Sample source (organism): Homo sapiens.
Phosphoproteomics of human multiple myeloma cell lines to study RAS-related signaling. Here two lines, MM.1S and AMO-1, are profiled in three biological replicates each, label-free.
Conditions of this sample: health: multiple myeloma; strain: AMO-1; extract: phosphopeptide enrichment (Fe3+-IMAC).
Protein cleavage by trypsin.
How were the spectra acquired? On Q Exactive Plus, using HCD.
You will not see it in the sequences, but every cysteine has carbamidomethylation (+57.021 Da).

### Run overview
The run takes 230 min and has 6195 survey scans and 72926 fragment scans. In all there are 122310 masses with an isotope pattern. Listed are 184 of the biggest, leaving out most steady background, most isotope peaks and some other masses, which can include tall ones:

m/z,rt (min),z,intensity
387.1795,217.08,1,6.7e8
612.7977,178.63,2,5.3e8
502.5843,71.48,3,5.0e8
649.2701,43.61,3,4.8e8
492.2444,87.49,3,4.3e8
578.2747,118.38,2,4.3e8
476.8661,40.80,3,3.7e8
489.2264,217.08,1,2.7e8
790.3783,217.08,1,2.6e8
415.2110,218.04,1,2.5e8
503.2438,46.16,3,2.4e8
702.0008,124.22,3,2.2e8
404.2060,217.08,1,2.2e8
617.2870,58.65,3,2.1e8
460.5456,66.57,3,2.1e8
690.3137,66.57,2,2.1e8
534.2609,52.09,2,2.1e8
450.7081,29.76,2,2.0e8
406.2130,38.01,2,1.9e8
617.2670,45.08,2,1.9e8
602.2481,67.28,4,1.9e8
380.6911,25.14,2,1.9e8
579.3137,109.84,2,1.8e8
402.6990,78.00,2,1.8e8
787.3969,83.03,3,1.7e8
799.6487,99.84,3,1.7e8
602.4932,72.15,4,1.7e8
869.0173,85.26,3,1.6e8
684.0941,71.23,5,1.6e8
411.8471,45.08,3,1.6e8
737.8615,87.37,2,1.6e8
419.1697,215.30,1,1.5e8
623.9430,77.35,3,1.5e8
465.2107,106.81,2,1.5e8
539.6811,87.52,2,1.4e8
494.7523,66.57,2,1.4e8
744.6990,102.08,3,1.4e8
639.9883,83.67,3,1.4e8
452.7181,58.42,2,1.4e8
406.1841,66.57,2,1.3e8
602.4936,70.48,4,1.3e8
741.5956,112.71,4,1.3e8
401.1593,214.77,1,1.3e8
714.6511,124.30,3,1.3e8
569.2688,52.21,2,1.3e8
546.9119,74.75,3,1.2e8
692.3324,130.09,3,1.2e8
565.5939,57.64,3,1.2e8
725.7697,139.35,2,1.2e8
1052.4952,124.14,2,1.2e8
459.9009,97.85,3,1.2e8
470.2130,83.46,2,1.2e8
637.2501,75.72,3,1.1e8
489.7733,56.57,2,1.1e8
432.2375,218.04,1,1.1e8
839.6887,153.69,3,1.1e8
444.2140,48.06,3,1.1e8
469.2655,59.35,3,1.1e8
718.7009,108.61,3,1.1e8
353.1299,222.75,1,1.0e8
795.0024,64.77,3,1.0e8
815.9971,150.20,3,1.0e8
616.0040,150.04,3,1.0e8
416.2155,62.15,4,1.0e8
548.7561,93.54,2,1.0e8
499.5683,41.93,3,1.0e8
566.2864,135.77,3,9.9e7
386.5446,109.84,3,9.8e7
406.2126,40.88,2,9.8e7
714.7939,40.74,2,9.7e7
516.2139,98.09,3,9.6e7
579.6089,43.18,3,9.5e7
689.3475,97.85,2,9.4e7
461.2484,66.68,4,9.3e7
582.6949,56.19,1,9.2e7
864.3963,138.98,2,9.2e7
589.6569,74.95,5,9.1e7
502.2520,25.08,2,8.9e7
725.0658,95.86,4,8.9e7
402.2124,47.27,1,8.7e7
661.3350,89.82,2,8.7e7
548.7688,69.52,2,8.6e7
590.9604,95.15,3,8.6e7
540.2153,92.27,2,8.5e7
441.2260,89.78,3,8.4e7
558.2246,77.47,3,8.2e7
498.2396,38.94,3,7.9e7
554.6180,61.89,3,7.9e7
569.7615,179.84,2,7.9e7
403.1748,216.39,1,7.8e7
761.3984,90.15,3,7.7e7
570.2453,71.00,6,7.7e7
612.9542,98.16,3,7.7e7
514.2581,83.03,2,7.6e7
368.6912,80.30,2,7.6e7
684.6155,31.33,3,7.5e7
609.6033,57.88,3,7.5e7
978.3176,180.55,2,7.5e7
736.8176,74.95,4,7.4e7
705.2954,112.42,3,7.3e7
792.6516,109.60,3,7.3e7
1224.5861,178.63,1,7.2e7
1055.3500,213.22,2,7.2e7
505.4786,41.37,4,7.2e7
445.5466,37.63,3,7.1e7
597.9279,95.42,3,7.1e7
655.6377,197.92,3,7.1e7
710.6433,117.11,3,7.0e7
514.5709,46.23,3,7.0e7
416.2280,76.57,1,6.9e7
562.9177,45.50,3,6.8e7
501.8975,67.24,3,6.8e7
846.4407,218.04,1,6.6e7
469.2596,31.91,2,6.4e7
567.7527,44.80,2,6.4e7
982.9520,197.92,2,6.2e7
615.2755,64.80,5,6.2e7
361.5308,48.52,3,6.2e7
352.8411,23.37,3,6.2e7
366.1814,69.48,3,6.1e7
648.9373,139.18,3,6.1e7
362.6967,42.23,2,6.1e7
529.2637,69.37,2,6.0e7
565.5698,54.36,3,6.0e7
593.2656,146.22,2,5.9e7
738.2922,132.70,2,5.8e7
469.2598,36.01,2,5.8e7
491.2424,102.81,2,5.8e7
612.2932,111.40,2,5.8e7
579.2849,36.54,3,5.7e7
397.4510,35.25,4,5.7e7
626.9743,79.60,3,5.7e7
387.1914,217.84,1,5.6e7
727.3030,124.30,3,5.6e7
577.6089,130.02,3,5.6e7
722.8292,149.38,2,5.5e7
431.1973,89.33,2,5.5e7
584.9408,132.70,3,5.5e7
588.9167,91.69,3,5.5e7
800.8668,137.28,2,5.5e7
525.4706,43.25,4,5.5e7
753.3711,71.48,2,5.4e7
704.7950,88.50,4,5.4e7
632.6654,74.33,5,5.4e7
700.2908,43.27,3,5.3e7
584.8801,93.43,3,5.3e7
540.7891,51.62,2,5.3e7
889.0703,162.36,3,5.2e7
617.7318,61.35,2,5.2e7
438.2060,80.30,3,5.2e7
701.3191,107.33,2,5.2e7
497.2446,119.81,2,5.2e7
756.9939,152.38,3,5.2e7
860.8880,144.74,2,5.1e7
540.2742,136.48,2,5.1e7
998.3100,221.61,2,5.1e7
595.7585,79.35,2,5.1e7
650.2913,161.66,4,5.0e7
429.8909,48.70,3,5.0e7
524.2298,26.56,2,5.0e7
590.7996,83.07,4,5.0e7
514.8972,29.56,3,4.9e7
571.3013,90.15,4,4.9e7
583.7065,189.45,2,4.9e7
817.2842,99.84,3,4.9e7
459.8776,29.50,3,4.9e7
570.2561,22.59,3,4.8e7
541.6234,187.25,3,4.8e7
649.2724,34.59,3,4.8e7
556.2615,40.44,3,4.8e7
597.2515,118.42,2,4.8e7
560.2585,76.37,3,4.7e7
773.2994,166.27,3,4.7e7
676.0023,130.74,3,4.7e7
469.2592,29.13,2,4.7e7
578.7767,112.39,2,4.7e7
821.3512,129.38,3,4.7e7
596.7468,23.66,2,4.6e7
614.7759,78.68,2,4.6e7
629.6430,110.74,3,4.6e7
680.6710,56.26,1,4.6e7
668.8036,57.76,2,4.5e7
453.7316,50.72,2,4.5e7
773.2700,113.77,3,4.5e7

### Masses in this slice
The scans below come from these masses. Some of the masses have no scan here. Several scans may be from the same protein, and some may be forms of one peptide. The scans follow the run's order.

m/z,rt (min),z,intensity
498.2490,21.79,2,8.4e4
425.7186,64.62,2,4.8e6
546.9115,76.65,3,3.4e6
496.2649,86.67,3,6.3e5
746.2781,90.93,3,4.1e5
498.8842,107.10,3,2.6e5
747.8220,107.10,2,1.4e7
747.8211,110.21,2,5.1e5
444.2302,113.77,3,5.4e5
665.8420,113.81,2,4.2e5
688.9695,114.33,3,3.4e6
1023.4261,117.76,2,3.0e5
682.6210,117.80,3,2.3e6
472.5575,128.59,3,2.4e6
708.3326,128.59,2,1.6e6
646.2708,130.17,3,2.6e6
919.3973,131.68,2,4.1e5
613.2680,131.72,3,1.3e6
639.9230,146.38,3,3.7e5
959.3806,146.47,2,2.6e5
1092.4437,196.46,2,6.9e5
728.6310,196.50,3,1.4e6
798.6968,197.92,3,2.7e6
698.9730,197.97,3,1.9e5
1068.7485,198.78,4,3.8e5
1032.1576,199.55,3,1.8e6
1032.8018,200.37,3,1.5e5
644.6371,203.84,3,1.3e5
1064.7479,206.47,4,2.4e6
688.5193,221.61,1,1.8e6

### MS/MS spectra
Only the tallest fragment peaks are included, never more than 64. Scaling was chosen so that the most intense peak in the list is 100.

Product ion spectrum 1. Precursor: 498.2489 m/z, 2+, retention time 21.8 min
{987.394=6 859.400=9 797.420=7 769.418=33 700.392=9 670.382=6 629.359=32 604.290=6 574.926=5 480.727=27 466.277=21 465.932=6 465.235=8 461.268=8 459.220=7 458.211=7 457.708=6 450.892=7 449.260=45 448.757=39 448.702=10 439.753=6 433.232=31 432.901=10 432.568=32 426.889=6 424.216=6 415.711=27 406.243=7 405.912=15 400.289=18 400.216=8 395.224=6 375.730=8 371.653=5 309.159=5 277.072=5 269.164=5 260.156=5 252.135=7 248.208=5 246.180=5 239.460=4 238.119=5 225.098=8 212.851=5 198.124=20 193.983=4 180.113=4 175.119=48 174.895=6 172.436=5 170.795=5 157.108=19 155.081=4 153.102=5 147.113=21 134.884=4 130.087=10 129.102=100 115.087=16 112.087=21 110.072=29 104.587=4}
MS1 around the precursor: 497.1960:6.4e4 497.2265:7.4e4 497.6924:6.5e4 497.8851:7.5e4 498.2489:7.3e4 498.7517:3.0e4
Peptide candidates:
* KS(ph)APATGGVK (confidence 99%)
Protein: Histone H3.1t (H3-4, Q16695) (or a close relative)
Matched peaks:
* 147.113 = y1 +K
* 246.180 = y2 +V
* 461.268 = y5 +TGG
* 629.359 = y7 +PA
* 700.392 = y8 +A
* 129.102 = y1-18
* 130.087 = y1-17
* 769.418 = y9-98
* 198.124 = b2-98
* 269.164 = b3-98
* 449.260 = p-98^2

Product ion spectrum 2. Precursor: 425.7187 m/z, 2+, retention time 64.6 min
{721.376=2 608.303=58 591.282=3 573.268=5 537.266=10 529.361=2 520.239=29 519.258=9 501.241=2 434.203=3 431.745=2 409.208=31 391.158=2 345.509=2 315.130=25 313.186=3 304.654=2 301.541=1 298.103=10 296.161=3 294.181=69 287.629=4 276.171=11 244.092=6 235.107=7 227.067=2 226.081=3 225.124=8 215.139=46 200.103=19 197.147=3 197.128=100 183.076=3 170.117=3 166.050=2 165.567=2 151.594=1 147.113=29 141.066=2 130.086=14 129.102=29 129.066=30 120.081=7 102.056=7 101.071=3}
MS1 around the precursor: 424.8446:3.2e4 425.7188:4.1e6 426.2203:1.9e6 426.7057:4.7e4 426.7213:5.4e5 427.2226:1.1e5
Peptide candidates:
* EIAQDFK (confidence 99%)
Protein: Histone H3.1t (H3-4, Q16695) (or a close relative)
Matched peaks:
* 147.113 = y1 +K
* 294.181 = y2 +F
* 409.208 = y3 +D
* 537.266 = y4 +Q
* 608.303 = y5 +A
* 304.654 = y5^2
* 129.102 = y1-18
* 130.086 = y1-17
* 276.171 = y2-18
* 519.258 = y4-18
* 520.239 = y4-17
* 591.282 = y5-17
* 225.124 = b2-18
* 296.161 = b3-18
* 102.056 = a1
* 215.139 = a2
* 200.103 = AQ internal
* 244.092 = QD internal
* 313.186 = IAQ internal
* 315.130 = AQD internal
* 391.158 = QDF internal
* 101.071 = imm(Q)
* 120.081 = imm(F)

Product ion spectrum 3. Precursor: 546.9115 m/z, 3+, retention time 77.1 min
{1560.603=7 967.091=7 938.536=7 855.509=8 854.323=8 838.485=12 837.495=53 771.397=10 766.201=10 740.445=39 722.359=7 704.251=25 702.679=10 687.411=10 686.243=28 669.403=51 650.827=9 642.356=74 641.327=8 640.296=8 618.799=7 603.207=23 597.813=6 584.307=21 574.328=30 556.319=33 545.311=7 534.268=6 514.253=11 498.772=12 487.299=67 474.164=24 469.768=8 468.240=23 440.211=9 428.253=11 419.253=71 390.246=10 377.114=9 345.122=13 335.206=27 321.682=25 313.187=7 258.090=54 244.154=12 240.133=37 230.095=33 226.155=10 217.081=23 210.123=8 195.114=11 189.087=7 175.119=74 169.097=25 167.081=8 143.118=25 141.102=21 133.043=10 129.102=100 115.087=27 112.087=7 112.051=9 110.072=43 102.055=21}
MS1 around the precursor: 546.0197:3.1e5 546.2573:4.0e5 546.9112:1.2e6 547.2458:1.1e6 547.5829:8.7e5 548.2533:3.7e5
Peptide candidates:
* PCSEETPAIS(ph)PSKR (confidence 99%)
Protein: Isoform 2 of Deoxyuridine 5'-triphosphate nucleotidohydrolase, mitochondrial (DUT, P33316-2)
Matched peaks:
* 175.119 = y1 +R
* 390.246 = y3 +SK
* 487.299 = y4 +P
* 244.154 = y4^2
* 468.240 = y8^2
* 258.090 = b2 +PC
* 345.122 = b3 +S
* 474.164 = b4 +E
* 603.207 = b5 +E
* 704.251 = b6 +T
* 556.319 = y5-98
* 669.403 = y6-98
* 335.206 = y6-98^2
* 740.445 = y7-98
* 837.495 = y8-98
* 419.253 = y8-98^2
* 938.536 = y9-98
* 686.243 = b6-18
* 230.095 = a2
* 514.253 = p-98^3
* 141.102 = PA-28 internal
* 169.097 = PA internal
* 189.087 = SE-28 internal
* 217.081 = SE internal
* 313.187 = PSK internal
* 377.114 = CSE internal
* 102.055 = imm(E)
* 112.087 = imm(R-17)
* 133.043 = imm(C(cam))

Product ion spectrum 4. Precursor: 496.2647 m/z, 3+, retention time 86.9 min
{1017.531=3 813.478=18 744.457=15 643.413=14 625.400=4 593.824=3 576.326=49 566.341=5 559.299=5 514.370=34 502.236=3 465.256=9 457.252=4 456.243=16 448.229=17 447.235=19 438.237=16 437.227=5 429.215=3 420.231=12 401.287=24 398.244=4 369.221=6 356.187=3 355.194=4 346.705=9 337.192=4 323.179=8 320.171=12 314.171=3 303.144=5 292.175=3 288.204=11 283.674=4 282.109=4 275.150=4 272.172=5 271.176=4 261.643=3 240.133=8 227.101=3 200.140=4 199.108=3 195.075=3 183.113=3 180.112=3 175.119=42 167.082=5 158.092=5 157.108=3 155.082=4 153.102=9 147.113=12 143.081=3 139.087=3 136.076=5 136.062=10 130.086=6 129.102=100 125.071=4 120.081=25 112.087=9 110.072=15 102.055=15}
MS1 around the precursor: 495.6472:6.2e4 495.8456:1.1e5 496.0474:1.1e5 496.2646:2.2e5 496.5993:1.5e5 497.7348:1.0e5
Peptide candidates:
* RYQKS(ph)TELLIR (confidence 95%)
Protein: Histone H3.1t (H3-4, Q16695) (or a close relative)
Matched peaks:
* 175.119 = y1 +R
* 288.204 = y2 +I
* 401.287 = y3 +L
* 514.370 = y4 +L
* 643.413 = y5 +E
* 744.457 = y6 +T
* 320.171 = b2 +RY
* 448.229 = b3 +Q
* 576.326 = b4 +K
* 157.108 = y1-18
* 158.092 = y1-17
* 271.176 = y2-17
* 625.400 = y5-18
* 813.478 = y7-98
* 303.144 = b2-17
* 559.299 = b4-17
* 323.179 = b5-98^2
* 292.175 = a2
* 420.231 = a3
* 102.055 = imm(E)
* 112.087 = imm(R-17)
* 136.076 = imm(Y)

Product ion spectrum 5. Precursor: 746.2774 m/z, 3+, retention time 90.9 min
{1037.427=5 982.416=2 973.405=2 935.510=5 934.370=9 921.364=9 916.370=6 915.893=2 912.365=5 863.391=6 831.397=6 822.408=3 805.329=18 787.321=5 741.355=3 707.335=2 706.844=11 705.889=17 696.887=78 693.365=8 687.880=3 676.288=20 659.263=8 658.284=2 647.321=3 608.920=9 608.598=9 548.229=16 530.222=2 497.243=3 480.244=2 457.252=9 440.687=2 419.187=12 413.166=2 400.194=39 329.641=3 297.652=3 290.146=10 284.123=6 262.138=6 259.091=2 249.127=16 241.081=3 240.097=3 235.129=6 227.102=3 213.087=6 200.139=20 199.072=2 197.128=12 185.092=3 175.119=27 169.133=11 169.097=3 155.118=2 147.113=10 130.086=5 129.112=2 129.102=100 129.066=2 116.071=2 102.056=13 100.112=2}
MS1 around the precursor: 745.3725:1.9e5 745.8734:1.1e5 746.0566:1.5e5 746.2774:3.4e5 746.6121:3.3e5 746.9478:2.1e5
Peptide candidates:
* AKPVVS(ph)DDDS(ph)EEEQEEDR (confidence 90%)
Protein: SWI/SNF-related matrix-associated actin-dependent regulator of chromatin subfamily A member 4 (SMARCA4, P51532)
Matched peaks:
* 175.119 = y1 +R
* 290.146 = y2 +D
* 419.187 = y3 +E
* 548.229 = y4 +E
* 676.288 = y5 +Q
* 805.329 = y6 +E
* 934.370 = y7 +E
* 200.139 = b2 +AK
* 530.222 = y4-18
* 658.284 = y5-18
* 659.263 = y5-17
* 329.641 = y5-18^2
* 787.321 = y6-18
* 916.370 = y7-18
* 102.056 = imm(E)
* 129.112 = imm(R)

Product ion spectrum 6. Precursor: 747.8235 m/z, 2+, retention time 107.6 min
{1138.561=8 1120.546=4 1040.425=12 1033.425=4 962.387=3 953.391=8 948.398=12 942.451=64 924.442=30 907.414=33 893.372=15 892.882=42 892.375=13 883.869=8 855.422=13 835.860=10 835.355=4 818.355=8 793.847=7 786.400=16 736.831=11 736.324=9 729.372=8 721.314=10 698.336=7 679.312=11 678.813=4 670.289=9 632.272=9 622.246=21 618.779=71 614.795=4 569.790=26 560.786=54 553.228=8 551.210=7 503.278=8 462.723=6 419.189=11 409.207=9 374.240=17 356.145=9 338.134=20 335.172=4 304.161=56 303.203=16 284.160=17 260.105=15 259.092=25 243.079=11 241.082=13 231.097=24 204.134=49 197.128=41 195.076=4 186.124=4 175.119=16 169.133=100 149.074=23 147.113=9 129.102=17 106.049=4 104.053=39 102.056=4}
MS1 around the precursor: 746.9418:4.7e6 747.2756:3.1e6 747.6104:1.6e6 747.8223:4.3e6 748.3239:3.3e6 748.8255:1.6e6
Peptide candidates:
* EEPVSS(ph)GPEEAVGK (confidence 98%)
Protein: Nucleolar protein 56 (NOP56, O00567)
Matched peaks:
* 147.113 = y1 +K
* 204.134 = y2 +G
* 303.203 = y3 +V
* 374.240 = y4 +A
* 503.278 = y5 +E
* 729.372 = y7 +PE
* 786.400 = y8 +G
* 953.391 = y9 +S(ph)
* 1040.425 = y10 +S
* 618.779 = y12^2 +PV
* 259.092 = b2 +EE
* 356.145 = b3 +P
* 129.102 = y1-18
* 186.124 = y2-18
* 855.422 = y9-98
* 942.451 = y10-98
* 1138.561 = y12-98
* 569.790 = y12-98^2
* 241.082 = b2-18
* 338.134 = b3-18
* 102.056 = a1
* 231.097 = a2
* 284.160 = PVS internal

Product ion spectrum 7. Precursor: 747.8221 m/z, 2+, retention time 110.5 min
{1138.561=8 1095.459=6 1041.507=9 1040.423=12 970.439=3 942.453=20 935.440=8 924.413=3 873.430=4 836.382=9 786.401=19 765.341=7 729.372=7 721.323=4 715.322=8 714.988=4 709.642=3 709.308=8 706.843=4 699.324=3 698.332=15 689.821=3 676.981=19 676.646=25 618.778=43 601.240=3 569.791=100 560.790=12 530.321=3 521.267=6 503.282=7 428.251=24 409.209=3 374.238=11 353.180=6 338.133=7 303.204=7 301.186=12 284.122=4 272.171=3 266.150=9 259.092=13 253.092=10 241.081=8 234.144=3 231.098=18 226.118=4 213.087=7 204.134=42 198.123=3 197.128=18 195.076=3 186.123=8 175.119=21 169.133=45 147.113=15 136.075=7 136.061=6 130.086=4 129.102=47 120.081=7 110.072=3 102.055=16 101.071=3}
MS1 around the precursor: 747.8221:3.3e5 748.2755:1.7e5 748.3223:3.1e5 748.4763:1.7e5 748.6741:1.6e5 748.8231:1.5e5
Same precursor as scan 6, but 3 min later. A modification may sit on another residue here, which would move the fragments between the two sites. Shared peaks include that scan's y2, y3, y4, y5, y7, y8, y10 and y12^2.
Peptide candidates:
* EEPVS(ph)SGPEEAVGK (confidence 98%)
Protein: Nucleolar protein 56 (NOP56, O00567)
Matched peaks:
* 147.113 = y1 +K
* 204.134 = y2 +G
* 303.204 = y3 +V
* 374.238 = y4 +A
* 503.282 = y5 +E
* 729.372 = y7 +PE
* 786.401 = y8 +G
* 873.430 = y9 +S
* 1040.423 = y10 +S(ph)
* 618.778 = y12^2 +PV
* 259.092 = b2 +EE
* 129.102 = y1-18
* 130.086 = y1-17
* 186.123 = y2-18
* 942.453 = y10-98
* 1041.507 = y11-98
* 521.267 = y11-98^2
* 1138.561 = y12-98
* 569.791 = y12-98^2
* 241.081 = b2-18
* 338.133 = b3-18
* 765.341 = b8-98
* 102.055 = a1
* 231.098 = a2
* 169.133 = PV-28 internal
* 197.128 = PV internal
* 284.122 = GPE internal

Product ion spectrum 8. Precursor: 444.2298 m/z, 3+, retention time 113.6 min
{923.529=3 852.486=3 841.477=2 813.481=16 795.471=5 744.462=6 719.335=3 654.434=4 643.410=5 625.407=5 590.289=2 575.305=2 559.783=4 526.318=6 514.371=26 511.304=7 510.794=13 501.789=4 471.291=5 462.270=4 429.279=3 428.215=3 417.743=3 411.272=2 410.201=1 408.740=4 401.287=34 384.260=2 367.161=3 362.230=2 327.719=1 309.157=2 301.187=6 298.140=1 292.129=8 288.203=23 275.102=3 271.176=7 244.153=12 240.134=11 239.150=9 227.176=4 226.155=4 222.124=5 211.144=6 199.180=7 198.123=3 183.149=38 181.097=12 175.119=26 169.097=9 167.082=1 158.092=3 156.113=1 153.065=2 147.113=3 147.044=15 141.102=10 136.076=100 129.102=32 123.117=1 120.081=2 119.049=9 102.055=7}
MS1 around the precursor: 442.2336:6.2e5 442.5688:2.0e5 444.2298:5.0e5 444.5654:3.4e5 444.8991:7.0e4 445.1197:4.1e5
Compared with scan 4, this peptide measures about 156.10 Da lighter. The peaks in common include that scan's y1, y2, y3, y4, y5 and y6. Shifted by that mass: scan 4's b3 to 292.129 (b2 here).
Peptide candidates:
* YQKS(ph)TELLIR (confidence 95%)
Protein: Histone H3.1t (H3-4, Q16695) (or a close relative)
Matched peaks:
* 175.119 = y1 +R
* 288.203 = y2 +I
* 401.287 = y3 +L
* 514.371 = y4 +L
* 643.410 = y5 +E
* 744.462 = y6 +T
* 292.129 = b2 +YQ
* 158.092 = y1-17
* 271.176 = y2-17
* 384.260 = y3-17
* 625.407 = y5-18
* 813.481 = y7-98
* 471.291 = y8-98^2
* 575.305 = y9-18^2
* 275.102 = b2-17
* 590.289 = b5-98
* 719.335 = b6-98
* 199.180 = LL-28 internal
* 227.176 = LL internal
* 102.055 = imm(E)
* 136.076 = imm(Y)

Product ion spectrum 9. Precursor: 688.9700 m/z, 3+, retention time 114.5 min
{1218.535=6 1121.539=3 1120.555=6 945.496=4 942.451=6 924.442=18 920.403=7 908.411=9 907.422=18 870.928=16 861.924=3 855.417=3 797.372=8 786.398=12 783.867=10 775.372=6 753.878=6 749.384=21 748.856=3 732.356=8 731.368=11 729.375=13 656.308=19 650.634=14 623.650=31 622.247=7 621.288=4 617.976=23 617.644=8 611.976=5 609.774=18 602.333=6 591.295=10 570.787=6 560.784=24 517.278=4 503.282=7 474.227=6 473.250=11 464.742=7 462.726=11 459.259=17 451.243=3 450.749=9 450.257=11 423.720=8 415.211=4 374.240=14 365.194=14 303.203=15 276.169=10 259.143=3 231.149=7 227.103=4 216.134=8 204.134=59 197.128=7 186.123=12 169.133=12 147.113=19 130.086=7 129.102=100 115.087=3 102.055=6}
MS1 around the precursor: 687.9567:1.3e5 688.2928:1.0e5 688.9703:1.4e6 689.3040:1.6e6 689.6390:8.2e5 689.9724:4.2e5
Relative to scan 6, this peptide measures about 570.26 Da heavier. The peaks in common include that scan's y1, y2, y3, y4, y5, y7 and y8.
Peptide candidates:
* KFSKEEPVS(ph)S(ph)GPEEAVGK (confidence 99%)
Protein: Nucleolar protein 56 (NOP56, O00567)
Matched peaks:
* 147.113 = y1 +K
* 204.134 = y2 +G
* 303.203 = y3 +V
* 374.240 = y4 +A
* 503.282 = y5 +E
* 729.375 = y7 +PE
* 365.194 = y7^2
* 786.398 = y8 +G
* 276.169 = b2 +KF
* 749.384 = b6
* 423.720 = b7^2 +P
* 945.496 = b8 +V
* 473.250 = b8^2
* 129.102 = y1-18
* 130.086 = y1-17
* 186.123 = y2-18
* 855.417 = y9-98
* 1218.535 = y12-98
* 609.774 = y12-98^2
* 259.143 = b2-17
* 602.333 = b5-18
* 731.368 = b6-18
* 732.356 = b6-17
* 415.211 = b7-17^2
* 464.742 = b8-17^2
* 656.308 = p-98^3
* 102.055 = imm(E)

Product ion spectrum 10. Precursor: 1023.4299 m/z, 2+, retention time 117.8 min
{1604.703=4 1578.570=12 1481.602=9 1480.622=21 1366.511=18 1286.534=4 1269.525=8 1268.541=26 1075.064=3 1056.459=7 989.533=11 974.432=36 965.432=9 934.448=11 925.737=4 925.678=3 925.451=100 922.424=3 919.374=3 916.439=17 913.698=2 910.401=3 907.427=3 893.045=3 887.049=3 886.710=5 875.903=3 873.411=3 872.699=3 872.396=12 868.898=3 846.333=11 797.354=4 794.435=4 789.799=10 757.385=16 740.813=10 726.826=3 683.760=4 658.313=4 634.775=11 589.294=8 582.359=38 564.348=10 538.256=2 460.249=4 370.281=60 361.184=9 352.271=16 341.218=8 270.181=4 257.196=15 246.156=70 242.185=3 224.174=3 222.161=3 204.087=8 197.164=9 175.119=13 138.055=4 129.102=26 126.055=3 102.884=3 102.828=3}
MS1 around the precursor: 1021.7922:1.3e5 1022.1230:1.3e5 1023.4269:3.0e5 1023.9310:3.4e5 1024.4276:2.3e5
Peptide candidates:
* KKIPDPDS(ph)DDVS(ph)EVDAR (confidence 99%)
Protein: SWI/SNF-related matrix-associated actin-dependent regulator of chromatin subfamily A member 4 (SMARCA4, P51532)
Matched peaks:
* 175.119 = y1 +R
* 246.156 = y2 +A
* 361.184 = y3 +D
* 460.249 = y4 +V
* 589.294 = y5 +E
* 257.196 = b2 +KK
* 370.281 = b3 +I
* 582.359 = b5 +PD
* 794.435 = b7 +PD
* 658.313 = y6-98
* 757.385 = y7-98
* 1366.511 = y12-98
* 683.760 = y12-98^2
* 789.799 = y14-98^2
* 352.271 = b3-18
* 564.348 = b5-18
* 974.432 = p-98^2
* 242.185 = KI internal

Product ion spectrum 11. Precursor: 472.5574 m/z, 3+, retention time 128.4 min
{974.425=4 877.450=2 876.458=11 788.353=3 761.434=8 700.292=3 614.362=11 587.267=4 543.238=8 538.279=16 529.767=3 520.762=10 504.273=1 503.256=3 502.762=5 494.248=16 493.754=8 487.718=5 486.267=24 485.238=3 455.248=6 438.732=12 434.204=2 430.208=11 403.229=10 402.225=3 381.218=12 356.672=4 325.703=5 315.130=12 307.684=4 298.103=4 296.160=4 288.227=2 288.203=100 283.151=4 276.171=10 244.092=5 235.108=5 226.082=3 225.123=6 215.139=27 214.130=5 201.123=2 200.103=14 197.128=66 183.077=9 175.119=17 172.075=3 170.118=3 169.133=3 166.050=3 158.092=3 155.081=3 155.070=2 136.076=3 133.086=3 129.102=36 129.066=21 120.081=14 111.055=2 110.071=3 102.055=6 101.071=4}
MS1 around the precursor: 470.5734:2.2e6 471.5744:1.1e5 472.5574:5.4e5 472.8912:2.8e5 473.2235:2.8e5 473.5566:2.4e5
Peptide candidates:
* EIAQDFKT(ph)DLR (confidence 99%)
Protein: Histone H3.1t (H3-4, Q16695) (or a close relative)
Matched peaks:
* 175.119 = y1 +R
* 288.203 = y2 +L
* 403.229 = y3 +D
* 356.672 = y5^2 +KT(ph)
* 430.208 = y6^2 +F
* 974.425 = y7 +D
* 487.718 = y7^2
* 587.267 = y9^2 +AQ
* 158.092 = y1-17
* 486.267 = y4-98
* 614.362 = y5-98
* 307.684 = y5-98^2
* 761.434 = y6-98
* 381.218 = y6-98^2
* 876.458 = y7-98
* 438.732 = y7-98^2
* 502.762 = y8-98^2
* 543.238 = y8-17^2
* 538.279 = y9-98^2
* 225.123 = b2-18
* 296.160 = b3-18
* 102.055 = a1
* 215.139 = a2
* 200.103 = AQ internal
* 244.092 = QD internal
* 276.171 = FK internal
* 315.130 = AQD internal
* 101.071 = imm(Q)
* 120.081 = imm(F)

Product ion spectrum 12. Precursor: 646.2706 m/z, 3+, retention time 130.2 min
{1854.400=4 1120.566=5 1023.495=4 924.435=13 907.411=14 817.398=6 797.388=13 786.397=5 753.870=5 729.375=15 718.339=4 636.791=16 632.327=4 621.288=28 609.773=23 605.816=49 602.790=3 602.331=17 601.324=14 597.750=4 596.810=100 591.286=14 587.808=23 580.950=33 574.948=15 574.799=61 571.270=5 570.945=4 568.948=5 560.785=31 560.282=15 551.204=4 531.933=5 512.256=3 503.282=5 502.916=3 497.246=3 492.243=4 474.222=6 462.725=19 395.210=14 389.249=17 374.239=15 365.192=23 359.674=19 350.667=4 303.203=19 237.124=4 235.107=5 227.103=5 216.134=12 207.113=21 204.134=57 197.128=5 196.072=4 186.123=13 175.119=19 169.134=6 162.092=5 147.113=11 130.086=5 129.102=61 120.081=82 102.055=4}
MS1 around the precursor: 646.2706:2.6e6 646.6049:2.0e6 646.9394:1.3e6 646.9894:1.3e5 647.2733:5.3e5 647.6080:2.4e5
Relative to scan 9, the neutral mass is about 128.10 Da lighter. Recurring here: that scan's y1, y2, y3, y4, y5, y7, y7^2 and y8. Moved by the same mass, divided by the ion's charge: that scan's b6 to 621.288 (b5 here), b7^2 to 359.674 (b6^2 here).
Peptide candidates:
* FSKEEPVS(ph)S(ph)GPEEAVGK (confidence 99%)
Protein: Nucleolar protein 56 (NOP56, O00567)
Matched peaks:
* 147.113 = y1 +K
* 204.134 = y2 +G
* 303.203 = y3 +V
* 374.239 = y4 +A
* 503.282 = y5 +E
* 632.327 = y6 +E
* 729.375 = y7 +P
* 365.192 = y7^2
* 786.397 = y8 +G
* 235.107 = b2 +FS
* 492.243 = b4 +KE
* 621.288 = b5 +E
* 718.339 = b6 +P
* 359.674 = b6^2
* 129.102 = y1-18
* 130.086 = y1-17
* 186.123 = y2-18
* 609.773 = y12-98^2
* 350.667 = b6-18^2
* 207.113 = a2
* 474.222 = SKEE internal
* 102.055 = imm(E)
* 120.081 = imm(F)

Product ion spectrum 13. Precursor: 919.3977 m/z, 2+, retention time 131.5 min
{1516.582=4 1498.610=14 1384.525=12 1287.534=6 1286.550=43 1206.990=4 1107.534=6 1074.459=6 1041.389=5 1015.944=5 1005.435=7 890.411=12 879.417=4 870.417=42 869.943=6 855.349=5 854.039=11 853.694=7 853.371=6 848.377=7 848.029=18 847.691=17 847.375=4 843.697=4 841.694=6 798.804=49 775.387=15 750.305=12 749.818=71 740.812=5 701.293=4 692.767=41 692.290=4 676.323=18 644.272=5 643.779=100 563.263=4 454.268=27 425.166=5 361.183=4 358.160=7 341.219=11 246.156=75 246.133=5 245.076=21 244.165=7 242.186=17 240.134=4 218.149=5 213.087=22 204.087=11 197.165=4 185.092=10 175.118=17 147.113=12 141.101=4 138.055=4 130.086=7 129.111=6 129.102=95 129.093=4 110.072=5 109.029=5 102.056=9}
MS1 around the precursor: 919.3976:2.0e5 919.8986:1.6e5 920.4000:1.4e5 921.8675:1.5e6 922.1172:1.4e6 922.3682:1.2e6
Against scan 10, the neutral mass is about 208.06 Da lighter. Recurring here: scan 10's y1, y2 and y3.
Peptide candidates:
* KIPDPDS(ph)DDVSEVDAR (confidence 99%)
Protein: SWI/SNF-related matrix-associated actin-dependent regulator of chromatin subfamily A member 4 (SMARCA4, P51532)
Matched peaks:
* 175.118 = y1 +R
* 246.156 = y2 +A
* 361.183 = y3 +D
* 676.323 = y6 +SEV
* 775.387 = y7 +V
* 890.411 = y8 +D
* 1384.525 = y12
* 692.767 = y12^2
* 798.804 = y14^2 +PD
* 855.349 = y15^2 +I
* 242.186 = b2 +KI
* 454.268 = b4 +PD
* 1074.459 = y10-98
* 1286.550 = y12-98
* 643.779 = y12-98^2
* 701.293 = y13-98^2
* 749.818 = y14-98^2
* 185.092 = PD-28 internal
* 213.087 = PD internal
* 425.166 = PDPD internal
* 102.056 = imm(E)

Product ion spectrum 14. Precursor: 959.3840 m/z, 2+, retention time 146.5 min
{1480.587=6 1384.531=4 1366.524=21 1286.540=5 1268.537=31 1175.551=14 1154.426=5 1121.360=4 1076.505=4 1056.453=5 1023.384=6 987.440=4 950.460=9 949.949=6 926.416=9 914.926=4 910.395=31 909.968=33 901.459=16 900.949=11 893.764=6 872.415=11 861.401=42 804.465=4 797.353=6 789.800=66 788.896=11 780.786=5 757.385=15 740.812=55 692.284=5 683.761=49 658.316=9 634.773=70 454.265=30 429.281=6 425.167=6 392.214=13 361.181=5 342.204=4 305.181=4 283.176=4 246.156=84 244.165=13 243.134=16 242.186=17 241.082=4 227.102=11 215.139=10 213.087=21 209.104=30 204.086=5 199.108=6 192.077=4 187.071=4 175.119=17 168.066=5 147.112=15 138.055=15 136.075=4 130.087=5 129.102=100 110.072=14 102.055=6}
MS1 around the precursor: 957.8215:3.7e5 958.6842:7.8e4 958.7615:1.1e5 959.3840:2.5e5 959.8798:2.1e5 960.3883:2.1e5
Compared with scan 13, this peptide measures about 79.97 Da heavier. Recurring here: scan 13's b2, b4, y1, y2 and y3.
Peptide candidates:
* KIPDPDS(ph)DDVS(ph)EVDAR (confidence 99%)
Protein: SWI/SNF-related matrix-associated actin-dependent regulator of chromatin subfamily A member 4 (SMARCA4, P51532)
Matched peaks:
* 175.119 = y1 +R
* 246.156 = y2 +A
* 361.181 = y3 +D
* 242.186 = b2 +KI
* 454.265 = b4 +PD
* 658.316 = y6-98
* 757.385 = y7-98
* 872.415 = y8-98
* 987.440 = y9-98
* 1154.426 = y10-98
* 1366.524 = y12-98
* 683.761 = y12-98^2
* 789.800 = y14-98^2
* 910.395 = p-98^2
* 425.167 = PDPD internal
* 102.055 = imm(E)

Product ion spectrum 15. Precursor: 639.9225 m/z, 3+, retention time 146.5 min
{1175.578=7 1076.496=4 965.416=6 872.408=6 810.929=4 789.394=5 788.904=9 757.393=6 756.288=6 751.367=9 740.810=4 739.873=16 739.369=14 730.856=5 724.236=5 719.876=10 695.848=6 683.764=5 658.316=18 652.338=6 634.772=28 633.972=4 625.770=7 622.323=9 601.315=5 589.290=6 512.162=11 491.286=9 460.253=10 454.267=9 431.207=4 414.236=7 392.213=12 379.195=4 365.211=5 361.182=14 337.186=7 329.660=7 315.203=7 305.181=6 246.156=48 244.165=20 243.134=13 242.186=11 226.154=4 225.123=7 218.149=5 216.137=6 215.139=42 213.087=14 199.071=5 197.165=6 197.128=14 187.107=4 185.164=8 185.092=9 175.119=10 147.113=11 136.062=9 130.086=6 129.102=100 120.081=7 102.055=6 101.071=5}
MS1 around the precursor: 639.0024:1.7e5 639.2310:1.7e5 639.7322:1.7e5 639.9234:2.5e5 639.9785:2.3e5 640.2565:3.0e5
Same neutral mass as scan 14, in a different charge state and at about the same time. Shared peaks include scan 14's b2, b4, y1, y2 and y3.
Peptide candidates:
* KIPDPDS(ph)DDVS(ph)EVDAR (confidence 99%)
Protein: SWI/SNF-related matrix-associated actin-dependent regulator of chromatin subfamily A member 4 (SMARCA4, P51532)
Matched peaks:
* 175.119 = y1 +R
* 246.156 = y2 +A
* 361.182 = y3 +D
* 460.253 = y4 +V
* 589.290 = y5 +E
* 756.288 = y6 +S(ph)
* 242.186 = b2 +KI
* 454.267 = b4 +PD
* 658.316 = y6-98
* 329.660 = y6-98^2
* 757.393 = y7-98
* 379.195 = y7-98^2
* 872.408 = y8-98
* 683.764 = y12-98^2
* 724.236 = y12-17^2
* 965.416 = b9-98
* 102.055 = imm(E)

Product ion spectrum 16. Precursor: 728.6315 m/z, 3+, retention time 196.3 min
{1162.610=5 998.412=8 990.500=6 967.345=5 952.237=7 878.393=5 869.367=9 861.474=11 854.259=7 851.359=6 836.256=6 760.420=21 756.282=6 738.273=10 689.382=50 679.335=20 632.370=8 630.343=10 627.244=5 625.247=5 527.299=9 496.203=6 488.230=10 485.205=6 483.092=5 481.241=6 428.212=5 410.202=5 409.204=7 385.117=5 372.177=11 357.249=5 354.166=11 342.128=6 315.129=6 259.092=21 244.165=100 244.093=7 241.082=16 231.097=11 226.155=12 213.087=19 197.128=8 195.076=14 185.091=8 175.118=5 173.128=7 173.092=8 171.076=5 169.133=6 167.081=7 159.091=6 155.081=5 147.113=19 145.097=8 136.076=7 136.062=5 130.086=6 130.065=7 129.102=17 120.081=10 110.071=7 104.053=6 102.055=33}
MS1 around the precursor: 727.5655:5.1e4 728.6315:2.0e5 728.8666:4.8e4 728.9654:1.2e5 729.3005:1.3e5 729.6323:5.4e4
Peptide candidates:
* EELMS(ph)S(ph)DLEETAGSTSIPK (confidence 99%)
Protein: Nucleolar protein 56 (NOP56, O00567)
Matched peaks:
* 147.113 = y1 +K
* 244.165 = y2 +P
* 357.249 = y3 +I
* 632.370 = y6 +STS
* 689.382 = y7 +G
* 760.420 = y8 +A
* 861.474 = y9 +T
* 990.500 = y10 +E
* 259.092 = b2 +EE
* 372.177 = b3 +L
* 952.237 = b7
* 129.102 = y1-18
* 130.086 = y1-17
* 226.155 = y2-18
* 241.082 = b2-18
* 354.166 = b3-18
* 485.205 = b4-18
* 854.259 = b7-98
* 967.345 = b8-98
* 102.055 = a1
* 231.097 = a2
* 145.097 = TA-28 internal
* 155.081 = TA-18 internal
* 173.092 = TA internal
* 104.053 = imm(M)

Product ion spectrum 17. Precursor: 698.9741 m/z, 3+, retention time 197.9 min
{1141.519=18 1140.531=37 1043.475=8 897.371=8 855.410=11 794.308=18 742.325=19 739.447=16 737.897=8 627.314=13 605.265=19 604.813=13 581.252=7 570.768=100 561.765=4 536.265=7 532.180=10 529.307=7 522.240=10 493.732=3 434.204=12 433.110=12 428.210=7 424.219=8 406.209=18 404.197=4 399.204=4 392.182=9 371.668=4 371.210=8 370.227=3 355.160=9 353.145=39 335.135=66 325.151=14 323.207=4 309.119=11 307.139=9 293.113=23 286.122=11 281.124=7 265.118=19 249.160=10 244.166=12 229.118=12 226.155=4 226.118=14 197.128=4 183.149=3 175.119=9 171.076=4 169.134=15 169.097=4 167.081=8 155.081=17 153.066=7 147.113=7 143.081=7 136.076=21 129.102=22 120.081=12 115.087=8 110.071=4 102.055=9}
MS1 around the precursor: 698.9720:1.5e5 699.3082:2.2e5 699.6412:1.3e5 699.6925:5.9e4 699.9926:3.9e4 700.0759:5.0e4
Peptide candidates:
* (pyro)-QAS(ph)TVEYLPGMLHSNCPK (confidence 75%)
* (pyro)-QAST(ph)VEYLPGMLHSNCPK (confidence 25%)
Protein: Nonsense-mediated mRNA decay factor SMG8 (SMG8, Q8ND04)
Matched peaks for the leading candidate:
* 147.113 = y1 +K
* 244.166 = y2 +P
* 404.197 = y3 +C
* 605.265 = y5 +SN
* 742.325 = y6 +H
* 371.668 = y6^2
* 855.410 = y7 +L
* 428.210 = y7^2
* 493.732 = y8^2 +M
* 1043.475 = y9 +G
* 522.240 = y9^2
* 1140.531 = y10 +P
* 570.768 = y10^2
* 627.314 = y11^2 +L
* 129.102 = y1-18
* 226.155 = y2-18
* 561.765 = y10-18^2
* 353.145 = b4-98
* 433.110 = b4-18
* 532.180 = b5-18
* 581.252 = b6-98
* 155.081 = a2
* 229.118 = VE internal
* 265.118 = EY-28 internal
* 286.122 = PGM internal
* 293.113 = EY internal
* 392.182 = VEY internal
* 399.204 = LPGM internal
* 536.265 = PGMLH internal
* 102.055 = imm(E)
* 110.071 = imm(H)
* 136.076 = imm(Y)

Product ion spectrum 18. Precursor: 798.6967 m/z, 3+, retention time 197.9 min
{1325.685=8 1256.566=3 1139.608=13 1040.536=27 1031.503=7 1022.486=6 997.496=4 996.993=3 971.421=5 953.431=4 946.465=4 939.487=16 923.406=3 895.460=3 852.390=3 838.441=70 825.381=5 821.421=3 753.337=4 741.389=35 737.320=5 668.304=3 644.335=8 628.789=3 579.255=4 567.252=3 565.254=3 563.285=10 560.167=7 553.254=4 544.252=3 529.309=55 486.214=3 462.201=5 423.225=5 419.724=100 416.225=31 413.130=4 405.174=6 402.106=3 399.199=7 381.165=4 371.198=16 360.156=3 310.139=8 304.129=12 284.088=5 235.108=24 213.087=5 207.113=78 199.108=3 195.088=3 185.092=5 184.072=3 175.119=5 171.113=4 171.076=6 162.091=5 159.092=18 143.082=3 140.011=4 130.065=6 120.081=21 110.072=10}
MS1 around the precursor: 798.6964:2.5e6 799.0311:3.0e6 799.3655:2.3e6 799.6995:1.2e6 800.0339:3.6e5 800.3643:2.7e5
Peptide candidates:
* SFS(ph)TGSDLGHWVTTPPDIPGSR (confidence 98%)
Protein: Mitochondrial outer membrane protein SLC25A46 (SLC25A46, Q96AG3)
Matched peaks:
* 175.119 = y1 +R
* 416.225 = y4 +PGS
* 529.309 = y5 +I
* 644.335 = y6 +D
* 741.389 = y7 +P
* 371.198 = y7^2
* 838.441 = y8 +P
* 419.724 = y8^2
* 939.487 = y9 +T
* 1040.536 = y10 +T
* 1139.608 = y11 +V
* 1325.685 = y12 +W
* 946.465 = y18^2
* 996.993 = y19^2 +T
* 235.108 = b2 +SF
* 402.106 = b3 +S(ph)
* 399.199 = y4-17
* 821.421 = y8-17
* 1031.503 = y20-98^2
* 304.129 = b3-98
* 405.174 = b4-98
* 462.201 = b5-98
* 971.421 = b10-98
* 486.214 = b10-98^2
* 579.255 = b11-98^2
* 1256.566 = b12-98
* 628.789 = b12-98^2
* 207.113 = a2
* 171.113 = LG internal
* 185.092 = PD-28 internal
* 195.088 = GH internal
* 199.108 = TP internal
* 213.087 = PD internal
* 310.139 = PPD internal
* 381.165 = GHW internal
* 423.225 = PPDI internal
* 110.072 = imm(H)
* 120.081 = imm(F)
* 159.092 = imm(W)
* 997.496 = y19^2 iso1

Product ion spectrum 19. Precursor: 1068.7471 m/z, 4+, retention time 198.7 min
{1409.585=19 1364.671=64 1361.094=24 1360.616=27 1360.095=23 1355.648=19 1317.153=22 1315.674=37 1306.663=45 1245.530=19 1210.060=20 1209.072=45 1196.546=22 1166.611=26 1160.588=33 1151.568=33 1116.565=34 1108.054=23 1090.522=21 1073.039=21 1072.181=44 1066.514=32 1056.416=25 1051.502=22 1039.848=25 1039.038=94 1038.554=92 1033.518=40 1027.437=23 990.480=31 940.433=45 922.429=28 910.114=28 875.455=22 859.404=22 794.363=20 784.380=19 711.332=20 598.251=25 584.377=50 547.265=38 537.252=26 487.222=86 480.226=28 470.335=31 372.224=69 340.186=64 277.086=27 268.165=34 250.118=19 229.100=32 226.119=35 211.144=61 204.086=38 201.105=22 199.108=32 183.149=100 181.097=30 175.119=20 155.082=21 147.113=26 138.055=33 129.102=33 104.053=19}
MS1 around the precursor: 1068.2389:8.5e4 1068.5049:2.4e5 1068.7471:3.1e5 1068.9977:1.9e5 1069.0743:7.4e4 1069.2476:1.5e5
Peptide candidates:
* SSS(ph)PTSSLTQPIEM(ox)PTLSSS(ph)PTEERPTVGPGQQDNPLLK picked at isotope +2 (confidence 30%)
* SSSPTSS(ph)LTQPIEM(ox)PTLSSS(ph)PTEERPTVGPGQQDNPLLK picked at isotope +2 (confidence 15%)
* SSSPTS(ph)SLTQPIEM(ox)PTLSSS(ph)PTEERPTVGPGQQDNPLLK picked at isotope +2 (confidence 10%)
* SSSPTSSLT(ph)QPIEM(ox)PTLSSS(ph)PTEERPTVGPGQQDNPLLK picked at isotope +2 (confidence 5%)
Protein: Lysine-specific demethylase 3B (KDM3B, Q7LBC6), if the peptide is right
Matched peaks for the leading candidate:
* 147.113 = y1 +K
* 470.335 = y4 +PLL
* 584.377 = y5 +N
* 1166.611 = y11
* 1038.554 = y19^2
* 1209.072 = y22^2 +SSS(ph)
* 1364.671 = y25^2 +PTL
* 910.114 = y25^3
* 1072.181 = y29^3
* 1056.416 = b10
* 129.102 = y1-18
* 1073.039 = y20-98^2
* 1116.565 = y21-98^2
* 1315.674 = y25-98^2
* 1355.648 = y25-18^2
* 340.186 = PIE internal
* 487.222 = PIEM(ox) internal
* 104.053 = imm(M)

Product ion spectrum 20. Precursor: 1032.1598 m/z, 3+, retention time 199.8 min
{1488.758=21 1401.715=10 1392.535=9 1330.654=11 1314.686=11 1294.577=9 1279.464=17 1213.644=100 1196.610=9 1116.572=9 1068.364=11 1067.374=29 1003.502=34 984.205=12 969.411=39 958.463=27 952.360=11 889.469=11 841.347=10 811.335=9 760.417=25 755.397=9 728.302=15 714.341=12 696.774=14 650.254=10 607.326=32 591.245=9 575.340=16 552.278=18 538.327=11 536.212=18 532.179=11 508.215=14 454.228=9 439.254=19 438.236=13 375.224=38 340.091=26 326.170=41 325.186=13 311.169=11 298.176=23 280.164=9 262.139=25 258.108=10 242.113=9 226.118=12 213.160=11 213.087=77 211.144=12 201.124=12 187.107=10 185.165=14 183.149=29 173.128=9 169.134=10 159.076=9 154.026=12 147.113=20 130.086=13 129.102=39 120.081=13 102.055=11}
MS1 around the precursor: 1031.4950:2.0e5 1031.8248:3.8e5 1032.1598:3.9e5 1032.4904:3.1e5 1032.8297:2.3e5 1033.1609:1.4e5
Peptide candidates:
* S(ph)INKLDSPDPFKLNDPFQPFPGNDSPK (confidence 45%)
* SINKLDS(ph)PDPFKLNDPFQPFPGNDSPK (confidence 15%)
Protein: Epidermal growth factor receptor substrate 15 (EPS15, P42566), if the peptide is right
Matched peaks for the leading candidate:
* 147.113 = y1 +K
* 714.341 = y7
* 958.463 = y9 +PF
* 1330.654 = y12 +PFQ
* 1294.577 = b11
* 129.102 = y1-18
* 130.086 = y1-17
* 1196.610 = b11-98
* 120.081 = imm(F)

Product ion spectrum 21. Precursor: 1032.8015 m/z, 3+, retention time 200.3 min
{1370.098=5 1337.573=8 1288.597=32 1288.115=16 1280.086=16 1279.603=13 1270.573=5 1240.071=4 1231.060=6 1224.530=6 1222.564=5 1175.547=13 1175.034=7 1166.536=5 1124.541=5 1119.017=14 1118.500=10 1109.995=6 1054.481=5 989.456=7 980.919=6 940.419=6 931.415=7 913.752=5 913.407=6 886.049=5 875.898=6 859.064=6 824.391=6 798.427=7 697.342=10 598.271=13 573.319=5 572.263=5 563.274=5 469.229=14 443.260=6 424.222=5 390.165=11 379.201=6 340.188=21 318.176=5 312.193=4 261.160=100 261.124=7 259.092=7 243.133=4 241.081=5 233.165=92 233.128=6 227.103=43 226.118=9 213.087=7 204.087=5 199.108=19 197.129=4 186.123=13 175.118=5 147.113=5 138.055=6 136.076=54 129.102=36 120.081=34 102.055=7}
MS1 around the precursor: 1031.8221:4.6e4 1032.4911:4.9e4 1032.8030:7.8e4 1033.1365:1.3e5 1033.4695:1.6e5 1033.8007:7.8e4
Peptide candidates:
* IFYPEIEEVQALDDT(ph)ERGSGGFGSTGKN (confidence 65%)
* IFYPEIEEVQALDDTERGS(ph)GGFGSTGKN (confidence 25%)
Protein: Isoform 2 of Deoxyuridine 5'-triphosphate nucleotidohydrolase, mitochondrial (DUT, P33316-2) (or a close relative)
Matched peaks for the leading candidate:
* 318.176 = y3 +GKN
* 563.274 = y6 +GST
* 824.391 = y9 +GGF
* 1124.541 = y12 +RGS
* 261.160 = b2 +IF
* 424.222 = b3 +Y
* 875.898 = y18-98^2
* 989.456 = y20-98^2
* 1118.500 = y22-98^2
* 1175.034 = y23-98^2
* 1288.115 = y25-98^2
* 233.165 = a2
* 186.123 = GK internal
* 199.108 = PE-28 internal
* 227.103 = PE internal
* 233.128 = YP-28 internal
* 241.081 = EE-18 internal
* 243.133 = EI internal
* 259.092 = EE internal
* 261.124 = YP internal
* 340.188 = PEI internal
* 390.165 = YPE internal
* 469.229 = PEIE internal
* 598.271 = PEIEE internal
* 697.342 = PEIEEV internal
* 102.055 = imm(E)
* 120.081 = imm(F)
* 136.076 = imm(Y)

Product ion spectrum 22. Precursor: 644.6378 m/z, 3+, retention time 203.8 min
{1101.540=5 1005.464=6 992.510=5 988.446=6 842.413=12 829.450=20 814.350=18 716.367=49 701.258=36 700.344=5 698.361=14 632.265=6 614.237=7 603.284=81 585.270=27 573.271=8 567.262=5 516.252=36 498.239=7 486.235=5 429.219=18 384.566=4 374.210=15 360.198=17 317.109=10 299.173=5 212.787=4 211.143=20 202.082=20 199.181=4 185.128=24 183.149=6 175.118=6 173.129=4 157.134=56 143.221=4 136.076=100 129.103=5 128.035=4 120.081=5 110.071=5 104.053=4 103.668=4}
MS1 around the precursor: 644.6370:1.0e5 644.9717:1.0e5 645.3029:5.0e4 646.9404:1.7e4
Peptide candidates:
* ALNSDMPLYILSSS(ph)QGR (confidence 95%)
Protein: Nonsense-mediated mRNA decay factor SMG8 (SMG8, Q8ND04)
Matched peaks:
* 175.118 = y1 +R
* 360.198 = y3 +QG
* 614.237 = y5 +SS(ph)
* 701.258 = y6 +S
* 814.350 = y7 +L
* 185.128 = b2 +AL
* 299.173 = b3 +N
* 632.265 = b6 +SDM
* 842.413 = b8 +PL
* 1005.464 = b9 +Y
* 429.219 = y4-98
* 516.252 = y5-98
* 603.284 = y6-98
* 716.367 = y7-98
* 829.450 = y8-98
* 992.510 = y9-98
* 988.446 = b9-17
* 1101.540 = b10-17
* 157.134 = a2
* 183.149 = PL-28 internal
* 202.082 = NS internal
* 211.143 = PL internal
* 317.109 = NSD internal
* 374.210 = PLY internal
* 104.053 = imm(M)
* 136.076 = imm(Y)

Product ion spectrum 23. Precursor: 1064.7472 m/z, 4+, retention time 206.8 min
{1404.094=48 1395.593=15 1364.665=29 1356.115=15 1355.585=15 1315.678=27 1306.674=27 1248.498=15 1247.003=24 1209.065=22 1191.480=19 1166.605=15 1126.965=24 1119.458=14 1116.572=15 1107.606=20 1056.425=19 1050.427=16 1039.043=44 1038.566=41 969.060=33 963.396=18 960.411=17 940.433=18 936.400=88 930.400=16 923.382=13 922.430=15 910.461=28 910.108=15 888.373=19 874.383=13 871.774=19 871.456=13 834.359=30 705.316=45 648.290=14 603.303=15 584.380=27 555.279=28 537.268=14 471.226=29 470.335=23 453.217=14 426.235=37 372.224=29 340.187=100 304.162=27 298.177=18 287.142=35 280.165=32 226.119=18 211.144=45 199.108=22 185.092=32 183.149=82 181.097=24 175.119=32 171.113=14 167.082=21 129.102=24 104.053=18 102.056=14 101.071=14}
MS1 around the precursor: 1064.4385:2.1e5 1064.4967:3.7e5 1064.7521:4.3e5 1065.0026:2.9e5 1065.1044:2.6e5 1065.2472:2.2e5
Peptide candidates:
* SSS(ph)PTSSLTQPIEMPTLSSS(ph)PTEERPTVGPGQQDNPLLK picked at isotope +2 (confidence 15%)
* S(ph)SSPTSSLTQPIEMPTLSSS(ph)PTEERPTVGPGQQDNPLLK picked at isotope +2 (confidence 5%)
* SSSPTSS(ph)LTQPIEMPTLSSS(ph)PTEERPTVGPGQQDNPLLK picked at isotope +2 (confidence 5%)
Protein: Lysine-specific demethylase 3B (KDM3B, Q7LBC6), if the peptide is right
Matched peaks for the leading candidate:
* 470.335 = y4
* 584.380 = y5 +N
* 1166.605 = y11
* 1209.065 = y22^2
* 1364.665 = y25^2 +PTL
* 910.108 = y25^3
* 1056.425 = b10
* 1395.593 = b13 +PIE
* 129.102 = y1-18
* 1116.572 = y21-98^2
* 1315.678 = y25-98^2
* 101.071 = imm(Q)
* 102.056 = imm(E)
* 104.053 = imm(M)

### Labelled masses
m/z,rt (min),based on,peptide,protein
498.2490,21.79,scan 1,KS(ph)APATGGVK,H3-4 (or a close relative)
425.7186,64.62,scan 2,EIAQDFK,H3-4 (or a close relative)
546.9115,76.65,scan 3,PCSEETPAIS(ph)PSKR,DUT
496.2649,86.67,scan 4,RYQKS(ph)TELLIR,H3-4 (or a close relative)
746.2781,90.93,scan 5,AKPVVS(ph)DDDS(ph)EEEQEEDR,SMARCA4
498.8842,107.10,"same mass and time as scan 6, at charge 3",EEPVSS(ph)GPEEAVGK,NOP56
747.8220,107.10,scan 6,EEPVSS(ph)GPEEAVGK,NOP56
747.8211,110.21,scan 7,EEPVS(ph)SGPEEAVGK,NOP56
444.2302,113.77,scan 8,YQKS(ph)TELLIR,H3-4 (or a close relative)
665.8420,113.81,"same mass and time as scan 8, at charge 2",YQKS(ph)TELLIR,H3-4 (or a close relative)
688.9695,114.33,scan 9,KFSKEEPVS(ph)S(ph)GPEEAVGK,NOP56
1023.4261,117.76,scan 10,KKIPDPDS(ph)DDVS(ph)EVDAR,SMARCA4
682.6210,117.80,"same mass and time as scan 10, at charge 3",KKIPDPDS(ph)DDVS(ph)EVDAR,SMARCA4
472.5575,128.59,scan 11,EIAQDFKT(ph)DLR,H3-4 (or a close relative)
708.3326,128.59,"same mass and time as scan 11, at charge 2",EIAQDFKT(ph)DLR,H3-4 (or a close relative)
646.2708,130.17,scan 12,FSKEEPVS(ph)S(ph)GPEEAVGK,NOP56
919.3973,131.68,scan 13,KIPDPDS(ph)DDVSEVDAR,SMARCA4
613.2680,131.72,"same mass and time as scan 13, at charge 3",KIPDPDS(ph)DDVSEVDAR,SMARCA4
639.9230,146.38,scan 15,KIPDPDS(ph)DDVS(ph)EVDAR,SMARCA4
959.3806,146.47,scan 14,KIPDPDS(ph)DDVS(ph)EVDAR,SMARCA4
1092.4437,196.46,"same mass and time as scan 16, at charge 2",EELMS(ph)S(ph)DLEETAGSTSIPK,NOP56
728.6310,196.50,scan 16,EELMS(ph)S(ph)DLEETAGSTSIPK,NOP56
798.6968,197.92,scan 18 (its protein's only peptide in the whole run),SFS(ph)TGSDLGHWVTTPPDIPGSR,SLC25A46 (rests on one peptide)
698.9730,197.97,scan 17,(pyro)-QAS(ph)TVEYLPGMLHSNCPK (site uncertain),SMG8
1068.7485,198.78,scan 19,SSS(ph)PTSSLTQPIEM(ox)PTLSSS(ph)PTEERPTVGPGQQDNPLLK picked at isotope +2 (only a guess),"KDM3B, if the peptide is right"
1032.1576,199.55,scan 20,S(ph)INKLDSPDPFKLNDPFQPFPGNDSPK (only a guess),"EPS15, if the peptide is right"
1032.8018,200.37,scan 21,IFYPEIEEVQALDDT(ph)ERGSGGFGSTGKN (site uncertain),DUT (or a close relative)
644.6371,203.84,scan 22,ALNSDMPLYILSSS(ph)QGR,SMG8
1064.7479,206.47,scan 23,SSS(ph)PTSSLTQPIEMPTLSSS(ph)PTEERPTVGPGQQDNPLLK picked at isotope +2 (only a guess),"KDM3B, if the peptide is right"
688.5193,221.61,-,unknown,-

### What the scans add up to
- Scans 1, 2, 4, 8 and 11: 5 peptides of Histone H3.1t (H3-4, Q16695). These scans cover residues 28-37, 54-64 and 74-84 of its 136 residues. Each could also come from a close relative.
- Scans 3 and 21: 2 peptides of Isoform 2 of Deoxyuridine 5'-triphosphate nucleotidohydrolase, mitochondrial (DUT, P33316-2). These scans cover residues 2-15 and 137-164 of its 164 residues. 1 of the peptides could also come from a close relative.
- Scans 5, 10, 13, 14 and 15: 3 peptides of SWI/SNF-related matrix-associated actin-dependent regulator of chromatin subfamily A member 4 (SMARCA4, P51532). These scans cover residues 688-704 and 1622-1639 of its 1647 residues.
- Scans 6, 7, 9, 12 and 16: 4 peptides of Nucleolar protein 56 (NOP56, O00567). These scans cover residues 515-533 and 561-578 of its 594 residues.
- Scans 17 and 22: 2 peptides of Nonsense-mediated mRNA decay factor SMG8 (SMG8, Q8ND04). These scans cover residues 740-757 and 882-898 of its 991 residues.